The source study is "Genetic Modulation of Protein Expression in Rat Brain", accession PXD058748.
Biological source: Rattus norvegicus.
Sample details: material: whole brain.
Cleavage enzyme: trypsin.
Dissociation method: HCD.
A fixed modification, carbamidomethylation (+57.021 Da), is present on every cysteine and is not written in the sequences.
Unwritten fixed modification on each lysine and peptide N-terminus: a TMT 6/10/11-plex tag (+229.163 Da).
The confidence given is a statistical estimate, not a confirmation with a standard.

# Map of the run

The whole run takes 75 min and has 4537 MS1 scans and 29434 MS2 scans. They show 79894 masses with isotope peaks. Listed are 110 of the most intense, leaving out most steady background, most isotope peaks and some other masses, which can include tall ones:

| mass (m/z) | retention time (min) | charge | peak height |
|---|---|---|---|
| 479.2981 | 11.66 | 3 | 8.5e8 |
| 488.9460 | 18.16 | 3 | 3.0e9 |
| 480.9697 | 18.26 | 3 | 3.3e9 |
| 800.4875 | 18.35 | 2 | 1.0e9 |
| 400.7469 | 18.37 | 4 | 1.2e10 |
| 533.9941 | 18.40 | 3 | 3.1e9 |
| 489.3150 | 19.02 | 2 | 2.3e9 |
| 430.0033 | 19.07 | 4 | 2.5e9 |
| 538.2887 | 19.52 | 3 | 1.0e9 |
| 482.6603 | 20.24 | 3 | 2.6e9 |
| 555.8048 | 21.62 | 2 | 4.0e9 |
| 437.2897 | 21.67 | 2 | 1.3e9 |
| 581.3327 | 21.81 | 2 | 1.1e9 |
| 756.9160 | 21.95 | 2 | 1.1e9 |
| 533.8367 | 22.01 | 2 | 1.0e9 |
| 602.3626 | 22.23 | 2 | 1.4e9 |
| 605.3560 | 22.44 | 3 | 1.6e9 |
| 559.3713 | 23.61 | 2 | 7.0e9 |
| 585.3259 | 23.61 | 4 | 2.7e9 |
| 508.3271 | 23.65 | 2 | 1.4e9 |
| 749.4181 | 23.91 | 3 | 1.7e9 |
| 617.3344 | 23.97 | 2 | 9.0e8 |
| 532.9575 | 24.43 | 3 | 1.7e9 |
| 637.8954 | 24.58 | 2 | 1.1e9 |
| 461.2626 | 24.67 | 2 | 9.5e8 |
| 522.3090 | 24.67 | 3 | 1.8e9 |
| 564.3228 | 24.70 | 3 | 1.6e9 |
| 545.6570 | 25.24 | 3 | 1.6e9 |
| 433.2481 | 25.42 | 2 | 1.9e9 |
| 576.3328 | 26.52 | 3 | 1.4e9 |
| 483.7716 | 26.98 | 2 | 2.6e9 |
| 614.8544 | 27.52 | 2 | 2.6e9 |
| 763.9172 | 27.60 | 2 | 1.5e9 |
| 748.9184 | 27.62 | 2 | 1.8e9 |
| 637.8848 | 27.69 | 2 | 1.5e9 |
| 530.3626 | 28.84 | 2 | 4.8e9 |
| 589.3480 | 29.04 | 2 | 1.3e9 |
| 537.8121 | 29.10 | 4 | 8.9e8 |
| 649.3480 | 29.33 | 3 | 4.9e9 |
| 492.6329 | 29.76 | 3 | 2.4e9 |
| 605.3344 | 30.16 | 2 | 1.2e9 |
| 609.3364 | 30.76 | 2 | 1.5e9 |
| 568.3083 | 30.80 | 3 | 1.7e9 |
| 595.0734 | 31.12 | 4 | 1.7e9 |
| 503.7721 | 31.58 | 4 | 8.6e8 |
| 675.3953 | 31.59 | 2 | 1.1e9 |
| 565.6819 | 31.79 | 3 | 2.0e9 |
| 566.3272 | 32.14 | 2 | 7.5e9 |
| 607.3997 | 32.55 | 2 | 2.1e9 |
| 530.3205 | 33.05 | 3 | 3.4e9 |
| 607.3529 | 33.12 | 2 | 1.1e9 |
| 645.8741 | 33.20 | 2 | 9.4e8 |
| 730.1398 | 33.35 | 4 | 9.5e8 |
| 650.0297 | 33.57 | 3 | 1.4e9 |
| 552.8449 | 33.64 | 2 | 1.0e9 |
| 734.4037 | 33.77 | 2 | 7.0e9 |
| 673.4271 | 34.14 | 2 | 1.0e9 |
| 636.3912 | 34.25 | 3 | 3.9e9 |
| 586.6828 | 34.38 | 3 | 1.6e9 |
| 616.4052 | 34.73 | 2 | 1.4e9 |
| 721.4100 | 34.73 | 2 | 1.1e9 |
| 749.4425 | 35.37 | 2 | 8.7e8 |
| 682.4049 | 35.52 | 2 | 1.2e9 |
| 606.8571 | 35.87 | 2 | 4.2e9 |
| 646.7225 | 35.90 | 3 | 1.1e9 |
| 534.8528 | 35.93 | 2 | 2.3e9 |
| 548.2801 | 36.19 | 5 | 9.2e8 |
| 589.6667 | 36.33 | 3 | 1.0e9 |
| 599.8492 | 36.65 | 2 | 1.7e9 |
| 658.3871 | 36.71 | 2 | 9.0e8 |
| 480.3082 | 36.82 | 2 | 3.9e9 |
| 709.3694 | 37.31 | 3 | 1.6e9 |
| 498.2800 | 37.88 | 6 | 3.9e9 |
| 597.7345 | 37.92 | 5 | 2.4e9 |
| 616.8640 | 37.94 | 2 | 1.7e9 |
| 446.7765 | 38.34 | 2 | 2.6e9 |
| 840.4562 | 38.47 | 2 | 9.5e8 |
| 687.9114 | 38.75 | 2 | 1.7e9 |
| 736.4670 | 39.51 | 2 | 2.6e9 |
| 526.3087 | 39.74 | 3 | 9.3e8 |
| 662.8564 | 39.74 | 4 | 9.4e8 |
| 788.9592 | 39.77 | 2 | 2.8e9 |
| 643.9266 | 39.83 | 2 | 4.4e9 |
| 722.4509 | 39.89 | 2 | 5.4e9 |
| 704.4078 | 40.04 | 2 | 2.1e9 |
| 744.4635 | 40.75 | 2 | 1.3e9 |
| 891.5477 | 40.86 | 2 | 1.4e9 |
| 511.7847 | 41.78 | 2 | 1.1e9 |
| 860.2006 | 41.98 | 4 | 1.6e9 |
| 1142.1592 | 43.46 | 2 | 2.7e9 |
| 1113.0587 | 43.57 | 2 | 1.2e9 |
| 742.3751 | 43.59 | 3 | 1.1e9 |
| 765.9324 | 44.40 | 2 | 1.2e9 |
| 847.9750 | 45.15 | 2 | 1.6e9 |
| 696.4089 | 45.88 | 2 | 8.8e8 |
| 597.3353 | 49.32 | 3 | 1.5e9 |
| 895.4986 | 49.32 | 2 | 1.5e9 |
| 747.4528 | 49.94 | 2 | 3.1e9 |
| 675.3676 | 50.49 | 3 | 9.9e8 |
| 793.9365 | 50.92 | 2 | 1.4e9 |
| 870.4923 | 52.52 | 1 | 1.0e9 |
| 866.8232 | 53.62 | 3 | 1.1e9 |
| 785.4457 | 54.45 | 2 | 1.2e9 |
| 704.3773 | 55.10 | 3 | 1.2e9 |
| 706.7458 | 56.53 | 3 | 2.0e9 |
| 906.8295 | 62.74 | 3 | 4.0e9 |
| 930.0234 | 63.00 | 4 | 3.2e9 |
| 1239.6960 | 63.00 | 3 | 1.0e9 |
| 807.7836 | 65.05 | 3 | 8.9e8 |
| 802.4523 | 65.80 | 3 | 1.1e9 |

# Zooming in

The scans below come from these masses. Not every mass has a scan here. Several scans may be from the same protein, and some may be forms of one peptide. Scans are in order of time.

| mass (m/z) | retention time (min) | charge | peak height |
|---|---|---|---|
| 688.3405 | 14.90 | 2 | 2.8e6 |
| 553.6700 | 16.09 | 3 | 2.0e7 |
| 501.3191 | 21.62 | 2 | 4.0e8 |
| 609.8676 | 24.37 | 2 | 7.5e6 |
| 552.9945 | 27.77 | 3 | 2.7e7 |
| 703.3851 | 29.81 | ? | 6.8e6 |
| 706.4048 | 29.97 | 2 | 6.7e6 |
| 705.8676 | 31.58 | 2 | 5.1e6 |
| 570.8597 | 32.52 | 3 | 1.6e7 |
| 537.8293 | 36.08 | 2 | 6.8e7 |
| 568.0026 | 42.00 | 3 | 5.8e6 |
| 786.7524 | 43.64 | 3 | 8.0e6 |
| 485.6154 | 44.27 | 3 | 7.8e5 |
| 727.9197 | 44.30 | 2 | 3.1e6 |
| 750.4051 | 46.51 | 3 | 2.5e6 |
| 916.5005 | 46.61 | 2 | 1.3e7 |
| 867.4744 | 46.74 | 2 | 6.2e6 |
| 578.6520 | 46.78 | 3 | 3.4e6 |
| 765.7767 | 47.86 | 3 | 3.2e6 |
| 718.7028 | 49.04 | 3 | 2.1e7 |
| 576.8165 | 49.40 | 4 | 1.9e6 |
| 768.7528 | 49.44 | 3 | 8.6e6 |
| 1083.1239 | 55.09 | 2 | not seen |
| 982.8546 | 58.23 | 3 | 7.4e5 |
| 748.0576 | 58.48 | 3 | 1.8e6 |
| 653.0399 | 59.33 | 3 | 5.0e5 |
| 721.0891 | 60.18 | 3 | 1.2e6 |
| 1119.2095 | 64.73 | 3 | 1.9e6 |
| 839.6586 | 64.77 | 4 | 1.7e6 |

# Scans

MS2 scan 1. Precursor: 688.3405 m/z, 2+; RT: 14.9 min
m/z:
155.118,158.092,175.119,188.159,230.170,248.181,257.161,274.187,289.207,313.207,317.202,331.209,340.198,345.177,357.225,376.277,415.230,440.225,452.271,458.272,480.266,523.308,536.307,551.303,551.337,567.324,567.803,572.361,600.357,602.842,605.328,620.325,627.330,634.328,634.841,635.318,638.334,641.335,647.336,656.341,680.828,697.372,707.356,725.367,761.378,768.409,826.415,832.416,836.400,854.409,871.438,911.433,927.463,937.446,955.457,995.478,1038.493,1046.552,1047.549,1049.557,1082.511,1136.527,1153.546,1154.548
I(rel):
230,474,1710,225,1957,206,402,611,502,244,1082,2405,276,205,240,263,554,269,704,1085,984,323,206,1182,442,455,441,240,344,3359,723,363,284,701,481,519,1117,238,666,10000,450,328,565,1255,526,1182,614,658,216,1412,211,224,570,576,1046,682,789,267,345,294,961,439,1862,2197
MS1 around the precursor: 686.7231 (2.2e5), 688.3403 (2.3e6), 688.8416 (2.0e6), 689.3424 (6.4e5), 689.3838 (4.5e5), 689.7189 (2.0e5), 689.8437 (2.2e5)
Peak identities: {"y1": 175.119, "y2": 274.187, "b1": 317.202, "b2": 480.266, "b3": 551.303, "b4": 638.334, "b5": 725.367, "b6": 854.409, "b7": 955.457, "y1-NH3": 158.092, "y2-NH3": 257.161, "y3-CH4SO": 357.225, "y4-CH4SO": 458.272, "y7-CH4SO": 761.378, "y8-CH4SO": 832.416, "y9-CH4SO": 995.478, "b4-H2O": 620.325, "b5-H2O": 707.356, "b6-H2O": 836.400, "b7-H2O": 937.446, "b8-CH4SO": 1038.493, "a1": 289.207, "a2": 452.271, "a3": 523.308, "a5": 697.372, "a6": 826.415, "a7": 927.463, "p-CH4SO(2+)": 656.341, "intact tag": 230.170}
Assignment: SYASSETM[Oxidation]VR (99%)
Protein: Glial fibrillary acidic protein (Gfap, P47819)

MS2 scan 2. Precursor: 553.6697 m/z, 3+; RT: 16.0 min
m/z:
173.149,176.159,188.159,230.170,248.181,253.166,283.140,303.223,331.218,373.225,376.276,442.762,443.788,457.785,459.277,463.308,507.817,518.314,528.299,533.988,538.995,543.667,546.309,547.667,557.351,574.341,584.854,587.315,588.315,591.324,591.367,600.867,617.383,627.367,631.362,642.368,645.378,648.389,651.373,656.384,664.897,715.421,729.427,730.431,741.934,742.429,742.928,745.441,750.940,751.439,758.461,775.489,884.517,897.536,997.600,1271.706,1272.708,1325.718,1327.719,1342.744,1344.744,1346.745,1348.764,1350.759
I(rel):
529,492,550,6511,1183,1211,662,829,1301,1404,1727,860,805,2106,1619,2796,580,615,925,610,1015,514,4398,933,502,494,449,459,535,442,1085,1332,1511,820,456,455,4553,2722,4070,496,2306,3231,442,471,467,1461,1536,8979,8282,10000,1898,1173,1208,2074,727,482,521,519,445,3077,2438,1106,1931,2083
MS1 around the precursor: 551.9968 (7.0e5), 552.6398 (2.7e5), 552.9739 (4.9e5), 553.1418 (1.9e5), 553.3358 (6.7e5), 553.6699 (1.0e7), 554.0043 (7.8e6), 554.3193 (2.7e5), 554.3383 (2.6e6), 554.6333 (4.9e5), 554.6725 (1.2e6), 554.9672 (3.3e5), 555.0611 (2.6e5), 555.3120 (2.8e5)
Peak identities: {"y1": 376.276, "y2": 463.308, "y3": 591.367, "y4": 648.389, "y5": 745.441, "y5(2+)": 373.225, "y7(2+)": 507.817, "y8(2+)": 557.351, "y9(2+)": 600.867, "y10(2+)": 664.897, "b1": 331.218, "b2": 459.277, "b3": 546.309, "b4": 645.378, "b5": 758.461, "b6(2+)": 457.785, "b10(2+)": 642.368, "y3-NH3": 574.341, "y4-NH3": 631.362, "y6-NH3": 884.517, "y6-NH3(2+)": 442.762, "y7-NH3": 997.600, "y10-NH3(2+)": 656.384, "b3-H2O": 528.299, "b4-H2O": 627.367, "b6-NH3": 897.536, "a1": 303.223, "a3": 518.314, "a4": 617.383, "p-H2O(3+)": 547.667, "internal PGQ": 283.140, "intact tag": 230.170}
Assignment: TQSVLRPGQSK (99%)
Protein: Oxysterol-binding protein (Osbp2, D3ZHG4)

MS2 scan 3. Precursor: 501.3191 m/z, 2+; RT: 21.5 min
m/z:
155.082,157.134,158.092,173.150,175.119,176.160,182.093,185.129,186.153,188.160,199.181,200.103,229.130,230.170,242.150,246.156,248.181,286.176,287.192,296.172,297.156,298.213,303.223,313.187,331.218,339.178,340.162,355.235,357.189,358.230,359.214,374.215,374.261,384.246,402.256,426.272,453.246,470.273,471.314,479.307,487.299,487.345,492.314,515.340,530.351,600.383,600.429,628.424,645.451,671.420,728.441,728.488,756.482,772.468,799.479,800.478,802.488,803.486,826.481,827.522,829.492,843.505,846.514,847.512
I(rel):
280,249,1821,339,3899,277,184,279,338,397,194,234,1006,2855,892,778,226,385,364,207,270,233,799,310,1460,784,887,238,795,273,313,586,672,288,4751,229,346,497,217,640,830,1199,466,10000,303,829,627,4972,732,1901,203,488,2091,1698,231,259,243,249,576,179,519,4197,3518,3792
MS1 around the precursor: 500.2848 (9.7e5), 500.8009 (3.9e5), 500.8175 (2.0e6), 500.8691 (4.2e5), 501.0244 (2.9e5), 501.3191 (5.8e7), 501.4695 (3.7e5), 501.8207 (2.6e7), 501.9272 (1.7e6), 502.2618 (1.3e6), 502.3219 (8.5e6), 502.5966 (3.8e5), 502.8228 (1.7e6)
Peak identities: {"y1": 175.119, "y2": 246.156, "y3": 374.215, "y4": 487.299, "y5": 600.383, "y6": 671.420, "b1": 331.218, "b2": 402.256, "b3": 515.340, "b4": 628.424, "b5": 756.482, "b6": 827.522, "y1-NH3": 158.092, "y2-NH3": 229.130, "y3-NH3": 357.189, "y4-NH3": 470.273, "b2-H2O": 384.246, "a1": 303.223, "a2": 374.261, "a3": 487.345, "a4": 600.429, "a5": 728.488, "p-H2O(2+)": 492.314, "internal AL-CO": 157.134, "internal AL": 185.129, "internal QA": 200.103, "internal LQ": 242.150, "internal ALL": 298.213, "internal LQA": 313.187, "internal LLQ": 355.235, "internal ALLQ": 426.272, "intact tag": 230.170}
Assignment: TALLQAR (85%); else something unlisted (15%)

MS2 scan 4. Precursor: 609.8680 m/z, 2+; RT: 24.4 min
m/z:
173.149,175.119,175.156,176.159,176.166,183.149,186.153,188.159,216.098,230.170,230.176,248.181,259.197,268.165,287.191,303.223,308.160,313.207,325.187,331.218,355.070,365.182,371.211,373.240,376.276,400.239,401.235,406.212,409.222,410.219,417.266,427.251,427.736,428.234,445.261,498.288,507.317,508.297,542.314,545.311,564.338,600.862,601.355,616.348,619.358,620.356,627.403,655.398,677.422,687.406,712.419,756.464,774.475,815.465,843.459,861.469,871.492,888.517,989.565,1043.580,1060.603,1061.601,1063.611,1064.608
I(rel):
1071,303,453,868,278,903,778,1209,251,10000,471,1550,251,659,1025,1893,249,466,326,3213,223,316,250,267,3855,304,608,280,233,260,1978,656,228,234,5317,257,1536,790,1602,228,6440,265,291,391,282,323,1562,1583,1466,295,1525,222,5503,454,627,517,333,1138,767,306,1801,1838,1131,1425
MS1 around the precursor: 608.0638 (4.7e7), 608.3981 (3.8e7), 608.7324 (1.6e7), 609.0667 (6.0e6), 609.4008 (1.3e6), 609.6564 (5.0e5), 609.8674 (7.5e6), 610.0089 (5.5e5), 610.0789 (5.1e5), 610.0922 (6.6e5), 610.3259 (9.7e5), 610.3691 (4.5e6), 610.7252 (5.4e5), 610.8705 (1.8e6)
Peak identities: {"y1": 376.276, "y2": 507.317, "y3": 564.338, "y4": 677.422, "y5": 774.475, "y6": 888.517, "b1": 331.218, "b2": 445.261, "b3": 542.314, "b4": 655.398, "b5": 712.419, "b6": 843.459, "y6-NH3": 871.492, "b2-H2O": 427.251, "b2-NH3": 428.234, "a1": 303.223, "a2": 417.266, "a4": 627.403, "a6": 815.465, "p-H2O(2+)": 600.862, "p-NH3(2+)": 601.355, "internal PIG": 268.165, "internal NPI": 325.187, "intact tag": 230.170}
Assignment: TNPIGMK (99%)
Protein: ubiquitinyl hydrolase 1 (Usp32, A0ABK0LXJ2)

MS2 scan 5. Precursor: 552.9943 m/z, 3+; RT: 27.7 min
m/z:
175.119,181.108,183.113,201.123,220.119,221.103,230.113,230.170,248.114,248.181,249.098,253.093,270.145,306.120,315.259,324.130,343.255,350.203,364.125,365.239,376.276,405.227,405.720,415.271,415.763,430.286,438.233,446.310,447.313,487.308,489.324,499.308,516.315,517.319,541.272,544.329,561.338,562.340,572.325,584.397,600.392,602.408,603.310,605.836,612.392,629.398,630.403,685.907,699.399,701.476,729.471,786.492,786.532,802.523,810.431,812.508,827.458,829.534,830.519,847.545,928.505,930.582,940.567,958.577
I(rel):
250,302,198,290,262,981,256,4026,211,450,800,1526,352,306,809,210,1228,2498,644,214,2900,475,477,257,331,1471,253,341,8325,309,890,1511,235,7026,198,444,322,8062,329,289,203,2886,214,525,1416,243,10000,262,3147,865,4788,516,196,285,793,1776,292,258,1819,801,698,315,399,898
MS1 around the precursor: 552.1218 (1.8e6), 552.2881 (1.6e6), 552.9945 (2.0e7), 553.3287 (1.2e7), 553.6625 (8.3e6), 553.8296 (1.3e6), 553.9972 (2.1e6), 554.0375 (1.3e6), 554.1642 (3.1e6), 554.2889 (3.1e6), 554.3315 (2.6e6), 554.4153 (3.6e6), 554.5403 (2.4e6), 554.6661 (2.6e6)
Peak identities: {"y1": 376.276, "y2": 447.313, "y3": 562.340, "y4": 699.399, "y4(2+)": 350.203, "y5": 827.458, "y6": 928.505, "b1": 343.255, "b2": 430.286, "b3": 517.319, "b4": 630.403, "b5": 729.471, "b6": 830.519, "b7": 958.577, "b9(2+)": 605.836, "y3-H2O": 544.329, "y5-NH3": 810.431, "y5-H2O(2+)": 405.227, "y5-NH3(2+)": 405.720, "b3-H2O": 499.308, "b4-H2O": 612.392, "b6-H2O": 812.508, "b7-H2O": 940.567, "a1": 315.259, "a3": 489.324, "a4": 602.408, "a5": 701.476, "a6": 802.523, "a7": 930.582, "internal SL-H2O": 183.113, "internal SL": 201.123, "internal TQ": 230.113, "internal HD": 253.093, "internal HDA": 324.130, "intact tag": 230.170}
Assignment: LSSLVTQHDAK (99%)
Protein: Tyrosine--tRNA ligase, cytoplasmic (Yars1, Q4KM49)

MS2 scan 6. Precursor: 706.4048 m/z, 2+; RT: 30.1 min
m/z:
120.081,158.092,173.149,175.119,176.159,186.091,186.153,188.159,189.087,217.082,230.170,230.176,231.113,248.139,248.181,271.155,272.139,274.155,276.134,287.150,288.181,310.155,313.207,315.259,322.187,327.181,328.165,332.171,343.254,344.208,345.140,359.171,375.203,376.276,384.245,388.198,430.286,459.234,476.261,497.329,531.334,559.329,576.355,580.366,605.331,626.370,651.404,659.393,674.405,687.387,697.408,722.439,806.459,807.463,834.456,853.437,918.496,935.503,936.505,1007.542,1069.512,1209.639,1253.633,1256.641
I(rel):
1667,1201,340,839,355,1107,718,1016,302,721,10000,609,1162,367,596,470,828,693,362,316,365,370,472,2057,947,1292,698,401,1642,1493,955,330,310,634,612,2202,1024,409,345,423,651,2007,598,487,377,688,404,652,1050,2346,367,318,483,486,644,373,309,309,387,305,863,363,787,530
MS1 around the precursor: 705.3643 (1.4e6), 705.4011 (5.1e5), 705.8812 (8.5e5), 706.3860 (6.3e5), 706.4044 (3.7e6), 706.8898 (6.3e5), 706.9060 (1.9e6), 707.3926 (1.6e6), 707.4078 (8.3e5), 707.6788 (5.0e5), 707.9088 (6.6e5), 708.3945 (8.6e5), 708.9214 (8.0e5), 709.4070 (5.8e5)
Peak identities: {"y1": 376.276, "y3": 580.366, "y4": 651.404, "y5": 722.439, "y6-NH3": 834.456, "b2-CH4SO": 384.245, "b3-CH4SO": 497.329, "b4-CH4SO": 626.370, "p-CH4SO(2+)": 674.405, "p-H2O(2+)": 697.408, "F immonium": 120.081, "intact tag": 230.170}
Assignment: M[Oxidation]AIEAAGFK (90%)
Protein: Calpain-1 catalytic subunit (Capn1, P97571)

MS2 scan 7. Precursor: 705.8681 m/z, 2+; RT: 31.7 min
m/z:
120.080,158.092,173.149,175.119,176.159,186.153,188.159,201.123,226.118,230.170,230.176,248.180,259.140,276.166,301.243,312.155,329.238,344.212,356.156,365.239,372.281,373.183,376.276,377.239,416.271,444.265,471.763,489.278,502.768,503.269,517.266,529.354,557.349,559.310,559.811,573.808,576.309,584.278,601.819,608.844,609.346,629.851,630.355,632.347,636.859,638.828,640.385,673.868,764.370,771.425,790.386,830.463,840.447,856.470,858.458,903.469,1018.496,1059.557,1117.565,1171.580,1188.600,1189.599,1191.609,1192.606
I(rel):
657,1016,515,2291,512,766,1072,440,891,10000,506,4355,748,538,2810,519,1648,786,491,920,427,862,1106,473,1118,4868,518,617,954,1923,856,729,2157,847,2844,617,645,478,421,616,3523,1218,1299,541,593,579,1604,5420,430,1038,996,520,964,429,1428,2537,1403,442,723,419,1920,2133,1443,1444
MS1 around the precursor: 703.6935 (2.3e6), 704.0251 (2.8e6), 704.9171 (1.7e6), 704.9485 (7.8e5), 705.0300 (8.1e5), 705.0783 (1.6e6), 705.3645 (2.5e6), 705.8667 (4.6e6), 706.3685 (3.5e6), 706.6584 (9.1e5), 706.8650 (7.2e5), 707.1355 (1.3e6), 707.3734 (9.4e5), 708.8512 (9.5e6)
Peak identities: {"y1": 175.119, "y2": 276.166, "y4": 489.278, "y5": 576.309, "b1": 329.238, "b2": 444.265, "b3": 557.349, "y1-NH3": 158.092, "y2-NH3": 259.140, "y3-NH3": 373.183, "y7-CH4SO": 790.386, "y8-CH4SO": 903.469, "y9-CH4SO": 1018.496, "b4-CH4SO": 640.385, "b5-CH4SO": 771.425, "b6-CH4SO": 858.458, "b8-H2O": 1117.565, "a1": 301.243, "a2": 416.271, "a3": 529.354, "p-CH4SO(2+)": 673.868, "intact tag": 230.170}
Assignment: VDLM[Oxidation]MSVNTR (60%); else VDLMM[Oxidation]SVNTR (35%)
The peaks do not settle the modification site.
Protein: Hydroxysteroid dehydrogenase-like protein 2 (Hsdl2, Q4V8F9)

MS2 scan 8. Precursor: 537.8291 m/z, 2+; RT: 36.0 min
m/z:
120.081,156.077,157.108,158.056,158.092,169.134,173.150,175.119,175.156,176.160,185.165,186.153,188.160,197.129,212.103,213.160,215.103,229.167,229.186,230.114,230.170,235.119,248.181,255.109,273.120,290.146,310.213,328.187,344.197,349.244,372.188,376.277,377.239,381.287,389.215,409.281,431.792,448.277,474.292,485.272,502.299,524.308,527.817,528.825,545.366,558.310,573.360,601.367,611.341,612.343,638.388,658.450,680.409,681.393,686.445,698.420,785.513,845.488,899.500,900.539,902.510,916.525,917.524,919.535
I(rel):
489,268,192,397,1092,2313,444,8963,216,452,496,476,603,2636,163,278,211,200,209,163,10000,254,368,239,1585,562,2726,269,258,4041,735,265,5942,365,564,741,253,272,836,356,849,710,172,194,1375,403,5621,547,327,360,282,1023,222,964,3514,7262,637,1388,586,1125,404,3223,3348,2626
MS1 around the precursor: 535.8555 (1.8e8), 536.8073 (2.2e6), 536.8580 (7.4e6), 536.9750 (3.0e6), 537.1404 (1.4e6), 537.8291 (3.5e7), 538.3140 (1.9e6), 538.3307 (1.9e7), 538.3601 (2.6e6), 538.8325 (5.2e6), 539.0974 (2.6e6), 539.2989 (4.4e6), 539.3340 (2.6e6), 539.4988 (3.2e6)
Peak identities: {"y1": 175.119, "y2": 290.146, "y3": 389.215, "y4": 502.299, "y5": 601.367, "y6": 698.420, "b1": 377.239, "b2": 474.292, "b3": 573.360, "b4": 686.445, "b5": 785.513, "b6": 900.539, "y1-H2O": 157.108, "y1-NH3": 158.092, "y2-NH3": 273.120, "y3-NH3": 372.188, "y4-NH3": 485.272, "y6-H2O": 680.409, "y6-NH3": 681.393, "a1": 349.244, "a3": 545.366, "a4": 658.450, "p-H2O(2+)": 528.825, "internal PV-CO": 169.134, "internal VI-CO": 185.165, "internal PV": 197.129, "internal VI": 213.160, "internal VD": 215.103, "internal PVI": 310.213, "internal IVD": 328.187, "internal PVIV": 409.281, "internal PVIVD": 524.308, "F immonium": 120.081, "intact tag": 230.170}
Assignment: FPVIVDR (99%)
Protein: UMP-CMP kinase 2, mitochondrial (Cmpk2, D3ZC63)

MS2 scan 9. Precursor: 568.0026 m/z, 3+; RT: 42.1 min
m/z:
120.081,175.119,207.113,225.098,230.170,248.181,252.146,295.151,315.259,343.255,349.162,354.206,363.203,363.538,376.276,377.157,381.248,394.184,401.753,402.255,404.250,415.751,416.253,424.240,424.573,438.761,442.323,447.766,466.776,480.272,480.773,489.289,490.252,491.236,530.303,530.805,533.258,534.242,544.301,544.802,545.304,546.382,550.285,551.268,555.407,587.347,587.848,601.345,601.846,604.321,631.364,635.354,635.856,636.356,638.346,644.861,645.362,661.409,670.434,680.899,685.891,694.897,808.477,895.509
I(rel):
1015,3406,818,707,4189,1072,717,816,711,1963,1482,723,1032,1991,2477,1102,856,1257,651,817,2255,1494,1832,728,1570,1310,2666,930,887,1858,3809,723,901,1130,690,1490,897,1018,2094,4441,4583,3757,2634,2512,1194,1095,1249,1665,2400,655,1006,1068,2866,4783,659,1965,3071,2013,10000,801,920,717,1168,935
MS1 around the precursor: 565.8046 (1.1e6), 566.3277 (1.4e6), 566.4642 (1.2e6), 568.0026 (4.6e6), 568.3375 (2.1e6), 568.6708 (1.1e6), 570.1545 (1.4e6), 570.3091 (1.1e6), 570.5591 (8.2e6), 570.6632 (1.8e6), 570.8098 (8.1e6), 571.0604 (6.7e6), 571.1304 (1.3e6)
Peak identities: {"y1": 376.276, "y3": 546.382, "y4": 661.409, "y5": 808.477, "y6": 895.509, "b1": 343.255, "b2": 442.323, "b3": 555.407, "b4": 670.434, "b5(2+)": 404.250, "b6(2+)": 447.766, "b6-H2O(2+)": 438.761, "a1": 315.259, "F immonium": 120.081, "intact tag": 230.170}
Assignment: LVLDHSFDGLK (99%)
Protein: Rho guanine nucleotide exchange factor 28 (Arhgef28, P0C6P5)

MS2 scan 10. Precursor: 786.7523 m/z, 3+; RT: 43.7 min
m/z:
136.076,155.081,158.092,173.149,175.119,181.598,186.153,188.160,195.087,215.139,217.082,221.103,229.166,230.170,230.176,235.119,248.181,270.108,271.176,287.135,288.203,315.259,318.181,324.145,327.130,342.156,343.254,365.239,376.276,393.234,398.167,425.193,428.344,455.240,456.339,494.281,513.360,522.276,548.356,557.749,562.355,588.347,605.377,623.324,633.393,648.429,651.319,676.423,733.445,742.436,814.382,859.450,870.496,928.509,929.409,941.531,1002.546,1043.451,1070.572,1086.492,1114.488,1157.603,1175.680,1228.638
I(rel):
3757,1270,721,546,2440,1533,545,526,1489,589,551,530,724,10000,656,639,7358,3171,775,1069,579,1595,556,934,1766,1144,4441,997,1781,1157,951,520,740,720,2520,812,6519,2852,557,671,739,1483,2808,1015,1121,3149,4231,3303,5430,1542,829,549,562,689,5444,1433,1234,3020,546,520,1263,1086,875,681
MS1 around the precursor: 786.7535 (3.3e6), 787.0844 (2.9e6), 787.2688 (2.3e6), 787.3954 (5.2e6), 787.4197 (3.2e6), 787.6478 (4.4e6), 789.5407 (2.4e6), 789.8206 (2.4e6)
Peak identities: {"y1": 175.119, "y2": 288.203, "y4": 548.356, "y5": 605.377, "y6": 742.436, "y7": 870.496, "y8": 941.531, "y9": 1070.572, "y10": 1157.603, "y11": 1228.638, "b1": 343.254, "b2": 456.339, "b3": 513.360, "b4": 676.423, "b5": 733.445, "b8": 1002.546, "y1-NH3": 158.092, "y2-NH3": 271.176, "y5-NH3": 588.347, "a1": 315.259, "a2": 428.344, "a4": 648.429, "internal PGD": 270.108, "internal QAS": 287.135, "internal GFL": 318.181, "internal GPGD": 327.130, "internal HGF": 342.156, "internal PGDQ": 398.167, "internal HGFL": 455.240, "Y immonium": 136.076, "intact tag": 230.170}
Assignment: LLGYGPGDQASEAQHGFLLR (99%)
Protein: UMP-CMP kinase 2, mitochondrial (Cmpk2, D3ZC63)

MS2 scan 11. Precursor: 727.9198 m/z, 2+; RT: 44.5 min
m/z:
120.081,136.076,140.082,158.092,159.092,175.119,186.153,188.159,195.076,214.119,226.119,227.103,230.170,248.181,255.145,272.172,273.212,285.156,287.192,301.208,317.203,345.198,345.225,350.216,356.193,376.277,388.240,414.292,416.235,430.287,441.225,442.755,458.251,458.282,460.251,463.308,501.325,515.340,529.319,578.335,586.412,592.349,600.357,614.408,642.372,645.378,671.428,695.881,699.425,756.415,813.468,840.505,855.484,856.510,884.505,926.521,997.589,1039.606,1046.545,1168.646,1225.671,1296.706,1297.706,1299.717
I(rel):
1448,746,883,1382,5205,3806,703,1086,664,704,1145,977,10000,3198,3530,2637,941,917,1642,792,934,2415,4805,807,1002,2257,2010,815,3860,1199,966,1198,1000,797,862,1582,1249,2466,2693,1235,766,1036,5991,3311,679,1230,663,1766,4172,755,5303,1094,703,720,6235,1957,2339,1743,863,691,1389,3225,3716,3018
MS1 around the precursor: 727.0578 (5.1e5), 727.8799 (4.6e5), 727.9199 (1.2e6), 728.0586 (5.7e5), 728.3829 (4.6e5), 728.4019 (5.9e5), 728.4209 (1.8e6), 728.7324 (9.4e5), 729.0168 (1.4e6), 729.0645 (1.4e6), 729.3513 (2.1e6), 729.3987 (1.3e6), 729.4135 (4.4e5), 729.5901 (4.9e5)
Peak identities: {"y1": 175.119, "y2": 272.172, "y3": 458.251, "y5": 642.372, "y6": 756.415, "y7": 855.484, "y8": 926.521, "y9": 1039.606, "y10": 1168.646, "b1": 287.192, "b2": 416.235, "b3": 529.319, "b4": 600.357, "b5": 699.425, "b6": 813.468, "b7": 884.505, "b8": 997.589, "y1-NH3": 158.092, "y2-NH3": 255.145, "y3-NH3": 441.225, "a2": 388.240, "a3": 501.325, "a5": 671.428, "a7": 856.510, "internal VN": 214.119, "internal AVN": 285.156, "internal AVNA": 356.193, "W immonium": 159.092, "intact tag": 230.170}
Assignment: GEIAVNALWPR (99%)
Protein: Hydroxysteroid dehydrogenase-like protein 2 (Hsdl2, Q4V8F9)

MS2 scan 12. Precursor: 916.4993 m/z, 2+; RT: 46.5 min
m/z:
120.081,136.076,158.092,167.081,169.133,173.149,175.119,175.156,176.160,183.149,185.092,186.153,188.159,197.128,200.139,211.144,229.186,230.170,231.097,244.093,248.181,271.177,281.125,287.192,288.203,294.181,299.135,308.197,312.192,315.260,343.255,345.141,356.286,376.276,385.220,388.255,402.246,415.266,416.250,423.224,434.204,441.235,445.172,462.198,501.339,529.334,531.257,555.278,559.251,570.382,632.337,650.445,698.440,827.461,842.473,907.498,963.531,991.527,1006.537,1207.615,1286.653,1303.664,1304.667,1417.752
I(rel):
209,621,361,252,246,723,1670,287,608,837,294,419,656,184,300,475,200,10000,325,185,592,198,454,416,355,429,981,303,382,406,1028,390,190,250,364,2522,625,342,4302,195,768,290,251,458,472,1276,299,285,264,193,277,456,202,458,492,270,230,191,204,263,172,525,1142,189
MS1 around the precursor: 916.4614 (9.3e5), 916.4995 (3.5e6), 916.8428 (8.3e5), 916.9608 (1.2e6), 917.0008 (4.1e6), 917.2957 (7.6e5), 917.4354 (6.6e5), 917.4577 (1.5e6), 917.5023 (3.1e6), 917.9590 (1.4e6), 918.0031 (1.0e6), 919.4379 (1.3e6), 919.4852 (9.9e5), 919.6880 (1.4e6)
Peak identities: {"y1": 175.119, "y2": 288.203, "y3": 402.246, "y5": 632.337, "y7": 842.473, "y11": 1303.664, "b1": 416.250, "b2": 529.334, "b5": 827.461, "y1-NH3": 158.092, "y2-NH3": 271.177, "y3-NH3": 385.220, "a1": 388.255, "a2": 501.339, "p-H2O(2+)": 907.498, "internal PSN-H2O": 281.125, "internal PIT-H2O": 294.181, "internal PSN": 299.135, "internal PIT": 312.192, "internal TEN": 345.141, "internal PITE": 441.235, "internal PSNY": 462.198, "internal PITEN": 555.278, "internal PSNYP": 559.251, "Y immonium": 136.076, "intact tag": 230.170}
Assignment: WIPSNYPITENIR (99%)
Protein: Similar to 3110080A02Rik protein (Predicted) (Ttpal, A6JX39)

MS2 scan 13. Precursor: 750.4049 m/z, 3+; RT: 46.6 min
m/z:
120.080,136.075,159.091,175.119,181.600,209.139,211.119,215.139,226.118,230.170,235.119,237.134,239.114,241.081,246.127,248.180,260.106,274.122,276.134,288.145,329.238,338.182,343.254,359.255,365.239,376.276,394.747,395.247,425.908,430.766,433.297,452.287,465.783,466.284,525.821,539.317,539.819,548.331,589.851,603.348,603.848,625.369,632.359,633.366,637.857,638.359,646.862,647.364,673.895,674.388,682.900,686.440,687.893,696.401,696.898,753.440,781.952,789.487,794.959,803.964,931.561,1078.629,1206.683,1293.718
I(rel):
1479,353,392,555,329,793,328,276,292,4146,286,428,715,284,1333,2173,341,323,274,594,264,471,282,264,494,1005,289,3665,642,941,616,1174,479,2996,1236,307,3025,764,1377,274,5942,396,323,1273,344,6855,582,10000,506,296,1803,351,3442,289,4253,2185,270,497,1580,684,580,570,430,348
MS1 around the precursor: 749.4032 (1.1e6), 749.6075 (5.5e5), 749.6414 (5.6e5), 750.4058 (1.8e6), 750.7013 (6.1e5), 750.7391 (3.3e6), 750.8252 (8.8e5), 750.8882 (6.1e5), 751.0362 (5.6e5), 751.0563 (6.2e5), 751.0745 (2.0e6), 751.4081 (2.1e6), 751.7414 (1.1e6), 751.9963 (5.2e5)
Peak identities: {"b3": 789.487, "b3(2+)": 395.247, "b4(2+)": 430.766, "b5": 931.561, "b5(2+)": 466.284, "b6": 1078.629, "b6(2+)": 539.819, "b7": 1206.683, "b7(2+)": 603.848, "b8": 1293.718, "b8(2+)": 647.364, "b9(2+)": 696.898, "b10(2+)": 753.440, "b11(2+)": 803.964, "b8-H2O(2+)": 638.359, "b9-H2O(2+)": 687.893, "b11-H2O(2+)": 794.959, "internal HV-CO": 209.139, "internal TH-CO": 211.119, "internal LT": 215.139, "internal HV": 237.134, "internal TH": 239.114, "internal CL-CO": 246.127, "internal VC": 260.106, "internal CL": 274.122, "internal FQ": 276.134, "internal THV": 338.182, "F immonium": 120.080, "intact tag": 230.170}
Assignment: SKDAAFQSVLTHVCLD (99%)
Protein: Glutathione S-transferase P (Atad1, Q7TP35)

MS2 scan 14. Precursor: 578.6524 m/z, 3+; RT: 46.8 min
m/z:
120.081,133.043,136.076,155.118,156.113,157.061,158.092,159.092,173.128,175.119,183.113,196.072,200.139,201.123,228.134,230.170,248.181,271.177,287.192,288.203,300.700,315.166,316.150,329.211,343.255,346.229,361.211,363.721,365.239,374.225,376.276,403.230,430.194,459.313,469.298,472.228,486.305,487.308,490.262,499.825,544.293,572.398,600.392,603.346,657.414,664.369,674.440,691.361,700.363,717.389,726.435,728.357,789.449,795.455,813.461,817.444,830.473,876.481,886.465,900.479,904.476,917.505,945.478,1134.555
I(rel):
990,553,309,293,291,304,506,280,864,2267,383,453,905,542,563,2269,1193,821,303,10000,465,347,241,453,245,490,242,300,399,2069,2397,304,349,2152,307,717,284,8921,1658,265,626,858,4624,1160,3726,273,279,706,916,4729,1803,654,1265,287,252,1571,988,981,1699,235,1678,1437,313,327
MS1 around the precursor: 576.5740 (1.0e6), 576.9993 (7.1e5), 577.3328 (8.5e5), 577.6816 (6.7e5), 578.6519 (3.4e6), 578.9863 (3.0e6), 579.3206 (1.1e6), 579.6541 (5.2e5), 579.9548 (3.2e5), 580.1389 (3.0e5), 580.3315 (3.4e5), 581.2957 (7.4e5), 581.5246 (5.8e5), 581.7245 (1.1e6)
Peak identities: {"y1": 175.119, "y2": 288.203, "y3": 403.230, "y4": 490.262, "y5": 603.346, "y6": 717.389, "y7": 830.473, "y8": 917.505, "y10": 1134.555, "b1": 287.192, "b2": 374.225, "b3": 487.308, "b4": 600.392, "b5": 657.414, "b6": 817.444, "b7": 904.476, "y1-NH3": 158.092, "y2-NH3": 271.177, "y6-NH3": 700.363, "y8-NH3": 900.479, "b3-H2O": 469.298, "b7-H2O": 886.465, "a2": 346.229, "a3": 459.313, "a4": 572.398, "a6": 789.449, "a7": 876.481, "internal SL-CO": 173.128, "internal SL-H2O": 183.113, "internal IN-CO": 200.139, "internal SL": 201.123, "internal IN": 228.134, "internal SIN": 315.166, "internal ISD": 316.150, "internal NISD": 430.194, "C(cam) immonium": 133.043, "intact tag": 230.170}
Assignment: GSLLGCSINISDIR (99%)
Protein: Calpain-1 catalytic subunit (Capn1, P97571)

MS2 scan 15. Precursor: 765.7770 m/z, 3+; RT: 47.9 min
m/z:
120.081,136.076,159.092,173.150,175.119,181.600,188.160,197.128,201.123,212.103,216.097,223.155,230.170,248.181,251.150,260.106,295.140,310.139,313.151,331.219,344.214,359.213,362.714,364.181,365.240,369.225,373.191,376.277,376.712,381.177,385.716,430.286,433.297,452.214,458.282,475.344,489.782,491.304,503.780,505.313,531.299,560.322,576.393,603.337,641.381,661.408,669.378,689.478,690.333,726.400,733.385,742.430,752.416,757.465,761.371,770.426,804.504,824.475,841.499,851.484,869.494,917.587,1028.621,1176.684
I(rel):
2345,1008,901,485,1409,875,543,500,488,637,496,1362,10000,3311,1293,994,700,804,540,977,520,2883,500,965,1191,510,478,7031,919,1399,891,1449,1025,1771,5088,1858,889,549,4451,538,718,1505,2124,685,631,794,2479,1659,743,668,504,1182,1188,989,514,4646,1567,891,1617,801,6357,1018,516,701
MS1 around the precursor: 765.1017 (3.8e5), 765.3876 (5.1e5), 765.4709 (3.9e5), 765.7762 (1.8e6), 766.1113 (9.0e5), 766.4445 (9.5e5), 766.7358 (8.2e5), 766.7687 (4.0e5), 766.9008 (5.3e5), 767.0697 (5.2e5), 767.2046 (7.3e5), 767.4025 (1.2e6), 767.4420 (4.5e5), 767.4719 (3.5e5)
Peak identities: {"y1": 376.277, "y2": 475.344, "y3": 576.393, "y4": 689.478, "y5": 804.504, "y6": 917.587, "y8": 1176.684, "b1": 359.213, "b2": 458.282, "b4": 669.378, "b5": 770.426, "b6": 869.494, "b7(2+)": 503.780, "b8(2+)": 560.322, "y7-NH3": 1028.621, "b5-H2O": 752.416, "b6-H2O": 851.484, "a1": 331.219, "a2": 430.286, "a4": 641.381, "a5": 742.430, "a6": 841.499, "internal VP": 197.128, "internal TV": 201.123, "internal PN": 212.103, "internal NT": 216.097, "internal HL-CO": 223.155, "internal HL": 251.150, "internal MQ": 260.106, "internal PNT-H2O": 295.140, "internal PNT": 313.151, "internal LMQ": 373.191, "intact tag": 230.170}
Assignment: EVPNTVHLMQLDITVK (99%)
Protein: NADH dehydrogenase [ubiquinone] 1 alpha subcomplex subunit 6 (Ndufa6, D4A3V2)

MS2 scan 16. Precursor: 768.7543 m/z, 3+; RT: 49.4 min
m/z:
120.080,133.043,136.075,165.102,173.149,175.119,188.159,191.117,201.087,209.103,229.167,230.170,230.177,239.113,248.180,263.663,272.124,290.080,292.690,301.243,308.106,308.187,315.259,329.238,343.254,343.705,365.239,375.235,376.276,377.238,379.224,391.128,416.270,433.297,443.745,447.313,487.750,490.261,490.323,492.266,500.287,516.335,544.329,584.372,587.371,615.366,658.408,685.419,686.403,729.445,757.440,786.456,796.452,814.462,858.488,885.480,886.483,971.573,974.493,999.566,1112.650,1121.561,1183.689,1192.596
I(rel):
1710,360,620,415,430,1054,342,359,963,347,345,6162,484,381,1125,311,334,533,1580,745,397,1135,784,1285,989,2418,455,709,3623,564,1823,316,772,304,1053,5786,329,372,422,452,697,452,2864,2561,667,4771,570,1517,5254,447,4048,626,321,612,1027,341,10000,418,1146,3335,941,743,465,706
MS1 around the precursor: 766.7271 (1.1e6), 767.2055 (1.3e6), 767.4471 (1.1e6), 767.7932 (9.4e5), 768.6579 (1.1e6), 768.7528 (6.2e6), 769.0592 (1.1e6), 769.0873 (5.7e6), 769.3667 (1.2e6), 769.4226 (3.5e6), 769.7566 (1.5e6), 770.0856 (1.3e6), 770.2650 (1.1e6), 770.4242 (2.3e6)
Peak identities: {"y1": 376.276, "y2": 447.313, "y3": 584.372, "y3(2+)": 292.690, "y4": 685.419, "y5": 814.462, "y6": 974.493, "y6(2+)": 487.750, "y7": 1121.561, "y8": 1192.596, "b1": 329.238, "b2": 416.270, "b3": 544.329, "b4": 615.366, "b5": 686.403, "b6": 757.440, "b7": 886.483, "b8": 999.566, "b9": 1112.650, "b10": 1183.689, "y5-H2O": 796.452, "a1": 301.243, "a3": 516.335, "a4": 587.371, "a5": 658.408, "a6": 729.445, "a7": 858.488, "a8": 971.573, "internal AE": 201.087, "internal HA": 209.103, "internal TH": 239.113, "internal AAE": 272.124, "internal CE": 290.080, "internal FC": 308.106, "internal CET": 391.128, "F immonium": 120.080, "C(cam) immonium": 133.043, "intact tag": 230.170}
Assignment: VSQAAAELLAFCETHAK (99%)
Protein: Guanine nucleotide-binding protein G(I)/G(S)/G(O) subunit gamma-8 (Gng8, P63077)

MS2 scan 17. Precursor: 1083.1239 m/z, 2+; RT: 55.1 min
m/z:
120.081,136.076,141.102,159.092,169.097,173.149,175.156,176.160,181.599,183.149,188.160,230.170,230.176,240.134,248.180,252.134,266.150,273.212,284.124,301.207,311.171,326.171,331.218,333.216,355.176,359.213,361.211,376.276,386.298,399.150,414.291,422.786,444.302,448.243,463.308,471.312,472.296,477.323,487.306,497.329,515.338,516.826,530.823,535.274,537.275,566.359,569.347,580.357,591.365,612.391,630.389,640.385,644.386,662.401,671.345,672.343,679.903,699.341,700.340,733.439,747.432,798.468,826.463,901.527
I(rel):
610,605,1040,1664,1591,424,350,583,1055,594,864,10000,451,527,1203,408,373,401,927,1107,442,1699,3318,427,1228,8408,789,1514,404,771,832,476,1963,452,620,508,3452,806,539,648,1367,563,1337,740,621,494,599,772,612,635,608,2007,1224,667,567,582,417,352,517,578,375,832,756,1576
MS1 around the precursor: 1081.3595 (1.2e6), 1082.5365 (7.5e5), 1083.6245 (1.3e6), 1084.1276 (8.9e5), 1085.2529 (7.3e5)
Peak identities: {"y1": 376.276, "y2": 477.323, "y3": 591.365, "y4": 662.401, "y5": 733.439, "y7": 901.527, "b1": 359.213, "b2": 472.296, "b3": 569.347, "b4": 640.385, "b5": 826.463, "y4-H2O": 644.386, "a1": 331.218, "a2": 444.302, "a4": 612.391, "a5": 798.468, "internal PAA": 240.134, "internal DPA": 284.124, "internal PAAA": 311.171, "internal PLD": 326.171, "internal PAW": 355.176, "W immonium": 159.092, "intact tag": 230.170}
Assignment: EIPAWIPLDPAAANTK (99%)
Protein: Zinc-alpha-2-glycoprotein (Azgp1, Q63678)

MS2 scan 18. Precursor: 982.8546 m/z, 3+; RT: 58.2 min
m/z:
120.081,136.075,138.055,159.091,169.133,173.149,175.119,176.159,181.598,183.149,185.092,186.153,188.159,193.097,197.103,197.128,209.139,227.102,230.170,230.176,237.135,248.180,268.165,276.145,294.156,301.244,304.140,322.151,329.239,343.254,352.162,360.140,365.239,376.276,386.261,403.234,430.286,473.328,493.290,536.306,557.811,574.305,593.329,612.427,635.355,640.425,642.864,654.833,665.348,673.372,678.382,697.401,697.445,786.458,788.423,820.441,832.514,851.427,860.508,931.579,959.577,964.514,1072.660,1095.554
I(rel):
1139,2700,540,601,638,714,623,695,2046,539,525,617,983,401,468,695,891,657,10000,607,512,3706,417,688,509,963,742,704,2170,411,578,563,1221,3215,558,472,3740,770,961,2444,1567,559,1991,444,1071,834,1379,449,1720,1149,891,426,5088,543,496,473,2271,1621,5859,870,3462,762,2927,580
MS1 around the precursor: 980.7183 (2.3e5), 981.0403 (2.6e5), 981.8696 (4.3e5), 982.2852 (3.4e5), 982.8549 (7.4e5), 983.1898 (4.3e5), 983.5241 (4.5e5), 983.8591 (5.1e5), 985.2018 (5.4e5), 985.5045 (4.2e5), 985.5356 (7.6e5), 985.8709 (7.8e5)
Peak identities: {"y1": 376.276, "y2": 536.306, "y3": 665.348, "y4": 851.427, "y5": 964.514, "y6": 1095.554, "b1": 329.239, "b2": 430.286, "b4": 640.425, "b5": 697.445, "b6": 860.508, "b7": 959.577, "b8": 1072.660, "b11(2+)": 697.401, "a1": 301.244, "a4": 612.427, "a6": 832.514, "a7": 931.579, "internal PS": 185.092, "internal HV-CO": 209.139, "internal HV": 237.135, "internal PLG": 268.165, "internal PSH-H2O": 304.140, "internal PSH": 322.151, "internal TEE": 360.140, "Y immonium": 136.075, "W immonium": 159.091, "intact tag": 230.170}
Assignment: VTPLGYVLPSHVTEEMLWECK (99%)
Protein: Glutamine-rich 1 (Qrich1, A0A8I6AW46)

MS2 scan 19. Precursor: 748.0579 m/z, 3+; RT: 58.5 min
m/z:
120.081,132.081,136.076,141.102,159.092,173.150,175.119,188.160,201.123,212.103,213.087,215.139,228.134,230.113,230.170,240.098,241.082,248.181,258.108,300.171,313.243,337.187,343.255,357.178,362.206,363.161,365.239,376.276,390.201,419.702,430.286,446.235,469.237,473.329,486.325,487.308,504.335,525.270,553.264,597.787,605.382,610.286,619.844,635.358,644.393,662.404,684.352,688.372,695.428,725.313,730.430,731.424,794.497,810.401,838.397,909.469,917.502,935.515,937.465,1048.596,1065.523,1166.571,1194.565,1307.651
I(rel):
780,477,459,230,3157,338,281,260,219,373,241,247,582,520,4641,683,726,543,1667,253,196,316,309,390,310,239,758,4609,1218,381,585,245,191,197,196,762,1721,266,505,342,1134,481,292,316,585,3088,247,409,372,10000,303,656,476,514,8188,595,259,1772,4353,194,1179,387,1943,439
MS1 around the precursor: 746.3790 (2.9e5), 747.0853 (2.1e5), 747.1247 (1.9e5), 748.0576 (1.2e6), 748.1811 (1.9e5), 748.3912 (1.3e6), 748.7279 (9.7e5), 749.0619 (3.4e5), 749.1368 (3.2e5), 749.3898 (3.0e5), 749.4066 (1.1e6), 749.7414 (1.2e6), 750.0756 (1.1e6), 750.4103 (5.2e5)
Peak identities: {"y1": 376.276, "y2": 504.335, "y3": 605.382, "y4": 662.404, "y6": 935.515, "y7": 1048.596, "b1": 390.201, "b2": 553.264, "b3": 610.286, "b4": 725.313, "b5": 838.397, "b6": 937.465, "b7": 1065.523, "b8": 1194.565, "b9": 1307.651, "y2-H2O": 486.325, "y2-NH3": 487.308, "y4-H2O": 644.393, "y5-H2O": 731.424, "y6-H2O": 917.502, "a1": 362.206, "a2": 525.270, "a5": 810.401, "a6": 909.469, "a8": 1166.571, "internal TQ-H2O": 212.103, "internal VQ": 228.134, "internal TQ": 230.113, "internal QE-H2O": 240.098, "internal QE": 258.108, "internal LW": 300.171, "internal VQE": 357.178, "Y immonium": 136.076, "W immonium": 159.092, "intact tag": 230.170}
Assignment: CYGDLVQELWSGTQK (99%)
Protein: ubiquitinyl hydrolase 1 (Usp32, A0ABK0LXJ2)

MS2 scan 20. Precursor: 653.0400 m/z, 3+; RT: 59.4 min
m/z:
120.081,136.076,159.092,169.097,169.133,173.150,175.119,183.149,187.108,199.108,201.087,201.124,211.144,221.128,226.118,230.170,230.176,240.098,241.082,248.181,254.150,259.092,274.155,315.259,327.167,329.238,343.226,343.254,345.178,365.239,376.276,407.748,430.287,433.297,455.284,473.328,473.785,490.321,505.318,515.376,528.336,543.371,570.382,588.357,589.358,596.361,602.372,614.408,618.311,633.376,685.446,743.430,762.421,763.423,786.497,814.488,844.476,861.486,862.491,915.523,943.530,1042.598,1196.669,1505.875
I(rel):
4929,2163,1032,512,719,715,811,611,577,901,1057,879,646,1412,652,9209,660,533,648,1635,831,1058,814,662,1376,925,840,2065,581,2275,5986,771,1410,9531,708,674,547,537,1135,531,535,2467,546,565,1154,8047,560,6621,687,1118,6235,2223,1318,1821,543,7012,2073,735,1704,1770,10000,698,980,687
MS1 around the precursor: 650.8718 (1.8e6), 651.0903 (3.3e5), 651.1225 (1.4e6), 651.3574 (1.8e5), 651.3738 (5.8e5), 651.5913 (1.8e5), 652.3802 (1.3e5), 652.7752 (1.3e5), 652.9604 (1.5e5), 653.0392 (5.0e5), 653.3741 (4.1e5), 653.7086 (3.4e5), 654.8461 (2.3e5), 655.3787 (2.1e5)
Peak identities: {"y1": 376.276, "y2": 433.297, "y3": 596.361, "y4": 743.430, "y5": 844.476, "y6": 915.523, "b1": 343.254, "b2": 430.287, "b3": 543.371, "b4": 614.408, "b5": 685.446, "b6": 814.488, "b7": 943.530, "b8": 1042.598, "b10-H2O": 1196.669, "a1": 315.259, "a3": 515.376, "a6": 786.497, "internal AE": 201.087, "internal SL": 201.124, "internal EE-H2O": 241.082, "internal EE": 259.092, "F immonium": 120.081, "Y immonium": 136.076, "intact tag": 230.170}
Assignment: LSLAAEEVATFYGK (99%)
Protein: DNA topoisomerase I, mitochondrial (Top1mt, Q6IM78)

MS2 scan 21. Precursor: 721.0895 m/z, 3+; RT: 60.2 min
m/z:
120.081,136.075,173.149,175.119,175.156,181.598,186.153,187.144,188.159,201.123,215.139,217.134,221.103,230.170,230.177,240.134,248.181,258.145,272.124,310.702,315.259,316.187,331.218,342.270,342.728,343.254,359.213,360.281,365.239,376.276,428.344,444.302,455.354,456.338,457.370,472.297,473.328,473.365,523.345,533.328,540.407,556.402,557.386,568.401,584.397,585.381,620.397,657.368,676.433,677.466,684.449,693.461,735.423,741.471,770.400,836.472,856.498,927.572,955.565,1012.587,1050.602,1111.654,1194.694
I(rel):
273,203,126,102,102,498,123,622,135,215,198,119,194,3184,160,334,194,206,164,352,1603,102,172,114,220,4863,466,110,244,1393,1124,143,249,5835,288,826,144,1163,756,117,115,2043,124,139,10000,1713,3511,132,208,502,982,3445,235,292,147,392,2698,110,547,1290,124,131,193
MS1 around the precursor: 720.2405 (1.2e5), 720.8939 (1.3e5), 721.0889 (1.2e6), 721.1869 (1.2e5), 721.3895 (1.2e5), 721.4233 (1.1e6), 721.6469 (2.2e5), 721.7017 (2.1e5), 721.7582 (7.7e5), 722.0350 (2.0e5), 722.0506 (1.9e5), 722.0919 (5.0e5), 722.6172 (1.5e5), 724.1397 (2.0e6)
Peak identities: {"y1": 376.276, "y2": 523.345, "y3": 620.397, "y3(2+)": 310.702, "y4": 735.423, "y5": 836.472, "y7": 1050.602, "b1": 359.213, "b2": 472.297, "b3": 585.381, "b4": 684.449, "b5": 741.471, "b6": 856.498, "b7": 955.565, "b8": 1012.587, "b9": 1111.654, "b10-H2O": 1194.694, "a1": 331.218, "a2": 444.302, "a3": 557.386, "a7": 927.572, "internal GVT-H2O": 240.134, "internal GVT": 258.145, "internal VGD": 272.124, "internal TIT": 316.187, "F immonium": 120.081, "intact tag": 230.170}
Assignment: EILVGDVGVTITDPFK (99%)
Protein: Destrin (Dstn, Q7M0E3)

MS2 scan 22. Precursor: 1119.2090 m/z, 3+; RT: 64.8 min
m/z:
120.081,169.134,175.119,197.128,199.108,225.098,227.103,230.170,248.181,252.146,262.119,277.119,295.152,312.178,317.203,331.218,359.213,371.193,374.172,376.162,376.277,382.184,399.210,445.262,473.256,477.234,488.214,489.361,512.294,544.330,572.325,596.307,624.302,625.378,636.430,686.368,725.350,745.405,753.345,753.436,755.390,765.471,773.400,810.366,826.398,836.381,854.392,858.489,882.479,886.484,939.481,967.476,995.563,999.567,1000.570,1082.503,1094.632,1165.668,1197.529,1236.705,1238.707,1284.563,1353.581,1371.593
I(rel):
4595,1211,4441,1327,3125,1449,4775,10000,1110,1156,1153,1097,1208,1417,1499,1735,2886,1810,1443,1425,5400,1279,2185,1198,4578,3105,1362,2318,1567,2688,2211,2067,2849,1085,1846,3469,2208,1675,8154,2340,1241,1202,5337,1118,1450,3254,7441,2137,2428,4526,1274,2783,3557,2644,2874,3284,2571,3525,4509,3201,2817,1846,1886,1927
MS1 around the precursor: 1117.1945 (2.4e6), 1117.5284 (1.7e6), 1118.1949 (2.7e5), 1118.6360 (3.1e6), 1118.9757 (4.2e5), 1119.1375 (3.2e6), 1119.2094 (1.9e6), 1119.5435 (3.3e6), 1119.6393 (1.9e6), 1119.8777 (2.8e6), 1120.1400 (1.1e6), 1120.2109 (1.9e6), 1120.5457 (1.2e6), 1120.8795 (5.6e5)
Peak identities: {"y1": 175.119, "y2": 312.178, "y3": 399.210, "y4": 512.294, "y5": 625.378, "y6": 753.436, "y7": 882.479, "y8": 995.563, "y9": 1094.632, "y10": 1165.668, "y11": 1236.705, "b1": 317.203, "b2": 477.234, "b3": 624.302, "b4": 753.345, "b5": 854.392, "b6": 967.476, "b7": 1082.503, "b8": 1197.529, "b9": 1284.563, "b10": 1371.593, "y2-NH3": 295.152, "y3-NH3": 382.184, "b5-H2O": 836.381, "b10-H2O": 1353.581, "a3": 596.307, "a4": 725.350, "a5": 826.398, "a6": 939.481, "internal PE-CO": 199.108, "internal SH": 225.098, "internal PE": 227.103, "internal FN": 262.119, "internal FE": 277.119, "internal LEQ": 371.193, "internal PEF": 374.172, "internal FNN": 376.162, "internal PEFN": 488.214, "F immonium": 120.081, "intact tag": 230.170}
Assignment: SCFETIDDSSPEFNNFAAVLEQILSHR (99%)
Protein: RUN domain-containing protein 3B (Rundc3b, Q3B7K9)

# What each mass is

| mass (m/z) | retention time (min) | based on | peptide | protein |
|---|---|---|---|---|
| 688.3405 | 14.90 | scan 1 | SYASSETM[Oxidation]VR | Gfap |
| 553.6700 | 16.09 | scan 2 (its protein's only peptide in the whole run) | TQSVLRPGQSK | Osbp2 (rests on one peptide) |
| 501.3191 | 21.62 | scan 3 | TALLQAR | - |
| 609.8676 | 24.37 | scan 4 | TNPIGMK | Usp32 |
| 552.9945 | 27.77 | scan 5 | LSSLVTQHDAK | Yars1 |
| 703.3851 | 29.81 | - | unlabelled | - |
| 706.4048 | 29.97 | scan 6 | M[Oxidation]AIEAAGFK | Capn1 |
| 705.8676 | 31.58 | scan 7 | VDLM[Oxidation]MSVNTR (site uncertain) | Hsdl2 |
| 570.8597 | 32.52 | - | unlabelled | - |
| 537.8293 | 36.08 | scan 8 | FPVIVDR | Cmpk2 |
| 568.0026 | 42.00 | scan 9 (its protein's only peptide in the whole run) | LVLDHSFDGLK | Arhgef28 (rests on one peptide) |
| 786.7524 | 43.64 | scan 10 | LLGYGPGDQASEAQHGFLLR | Cmpk2 |
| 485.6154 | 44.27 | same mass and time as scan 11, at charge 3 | GEIAVNALWPR | Hsdl2 |
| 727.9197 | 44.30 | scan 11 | GEIAVNALWPR | Hsdl2 |
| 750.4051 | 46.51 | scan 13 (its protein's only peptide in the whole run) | SKDAAFQSVLTHVCLD | Atad1 (rests on one peptide) |
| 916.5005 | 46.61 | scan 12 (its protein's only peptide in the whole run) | WIPSNYPITENIR | Ttpal (rests on one peptide) |
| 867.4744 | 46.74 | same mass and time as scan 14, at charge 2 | GSLLGCSINISDIR | Capn1 |
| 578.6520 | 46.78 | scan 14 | GSLLGCSINISDIR | Capn1 |
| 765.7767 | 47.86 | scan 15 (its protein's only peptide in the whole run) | EVPNTVHLMQLDITVK | Ndufa6 (rests on one peptide) |
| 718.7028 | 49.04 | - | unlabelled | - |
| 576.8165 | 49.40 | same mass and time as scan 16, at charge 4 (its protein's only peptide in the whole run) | VSQAAAELLAFCETHAK | Gng8 (rests on one peptide) |
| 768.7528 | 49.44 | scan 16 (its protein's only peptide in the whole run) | VSQAAAELLAFCETHAK | Gng8 (rests on one peptide) |
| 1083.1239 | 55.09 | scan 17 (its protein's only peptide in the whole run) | EIPAWIPLDPAAANTK | Azgp1 (rests on one peptide) |
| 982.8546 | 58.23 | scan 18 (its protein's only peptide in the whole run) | VTPLGYVLPSHVTEEMLWECK | Qrich1 (rests on one peptide) |
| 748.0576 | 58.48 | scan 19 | CYGDLVQELWSGTQK | Usp32 |
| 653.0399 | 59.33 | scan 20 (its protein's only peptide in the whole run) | LSLAAEEVATFYGK | Top1mt (rests on one peptide) |
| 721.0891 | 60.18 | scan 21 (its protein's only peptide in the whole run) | EILVGDVGVTITDPFK | Dstn (rests on one peptide) |
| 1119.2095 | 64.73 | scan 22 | SCFETIDDSSPEFNNFAAVLEQILSHR | Rundc3b |
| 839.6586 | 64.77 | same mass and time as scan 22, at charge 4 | SCFETIDDSSPEFNNFAAVLEQILSHR | Rundc3b |

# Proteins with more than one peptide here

- Scans 4 and 19: 2 peptides of ubiquitinyl hydrolase 1 (Usp32, A0ABK0LXJ2). These scans cover residues 845-851 and 857-871 of its 1675 residues.
- Scans 6 and 14: 2 peptides of Calpain-1 catalytic subunit (Capn1, P97571). These scans cover residues 245-258 and 641-649 of its 713 residues.
- Scans 7 and 11: 2 peptides of Hydroxysteroid dehydrogenase-like protein 2 (Hsdl2, Q4V8F9). These scans cover residues 118-127 and 188-198 of its 524 residues.
- Scans 8 and 10: 2 peptides of UMP-CMP kinase 2, mitochondrial (Cmpk2, D3ZC63). These scans cover residues 115-134 and 325-331 of its 447 residues.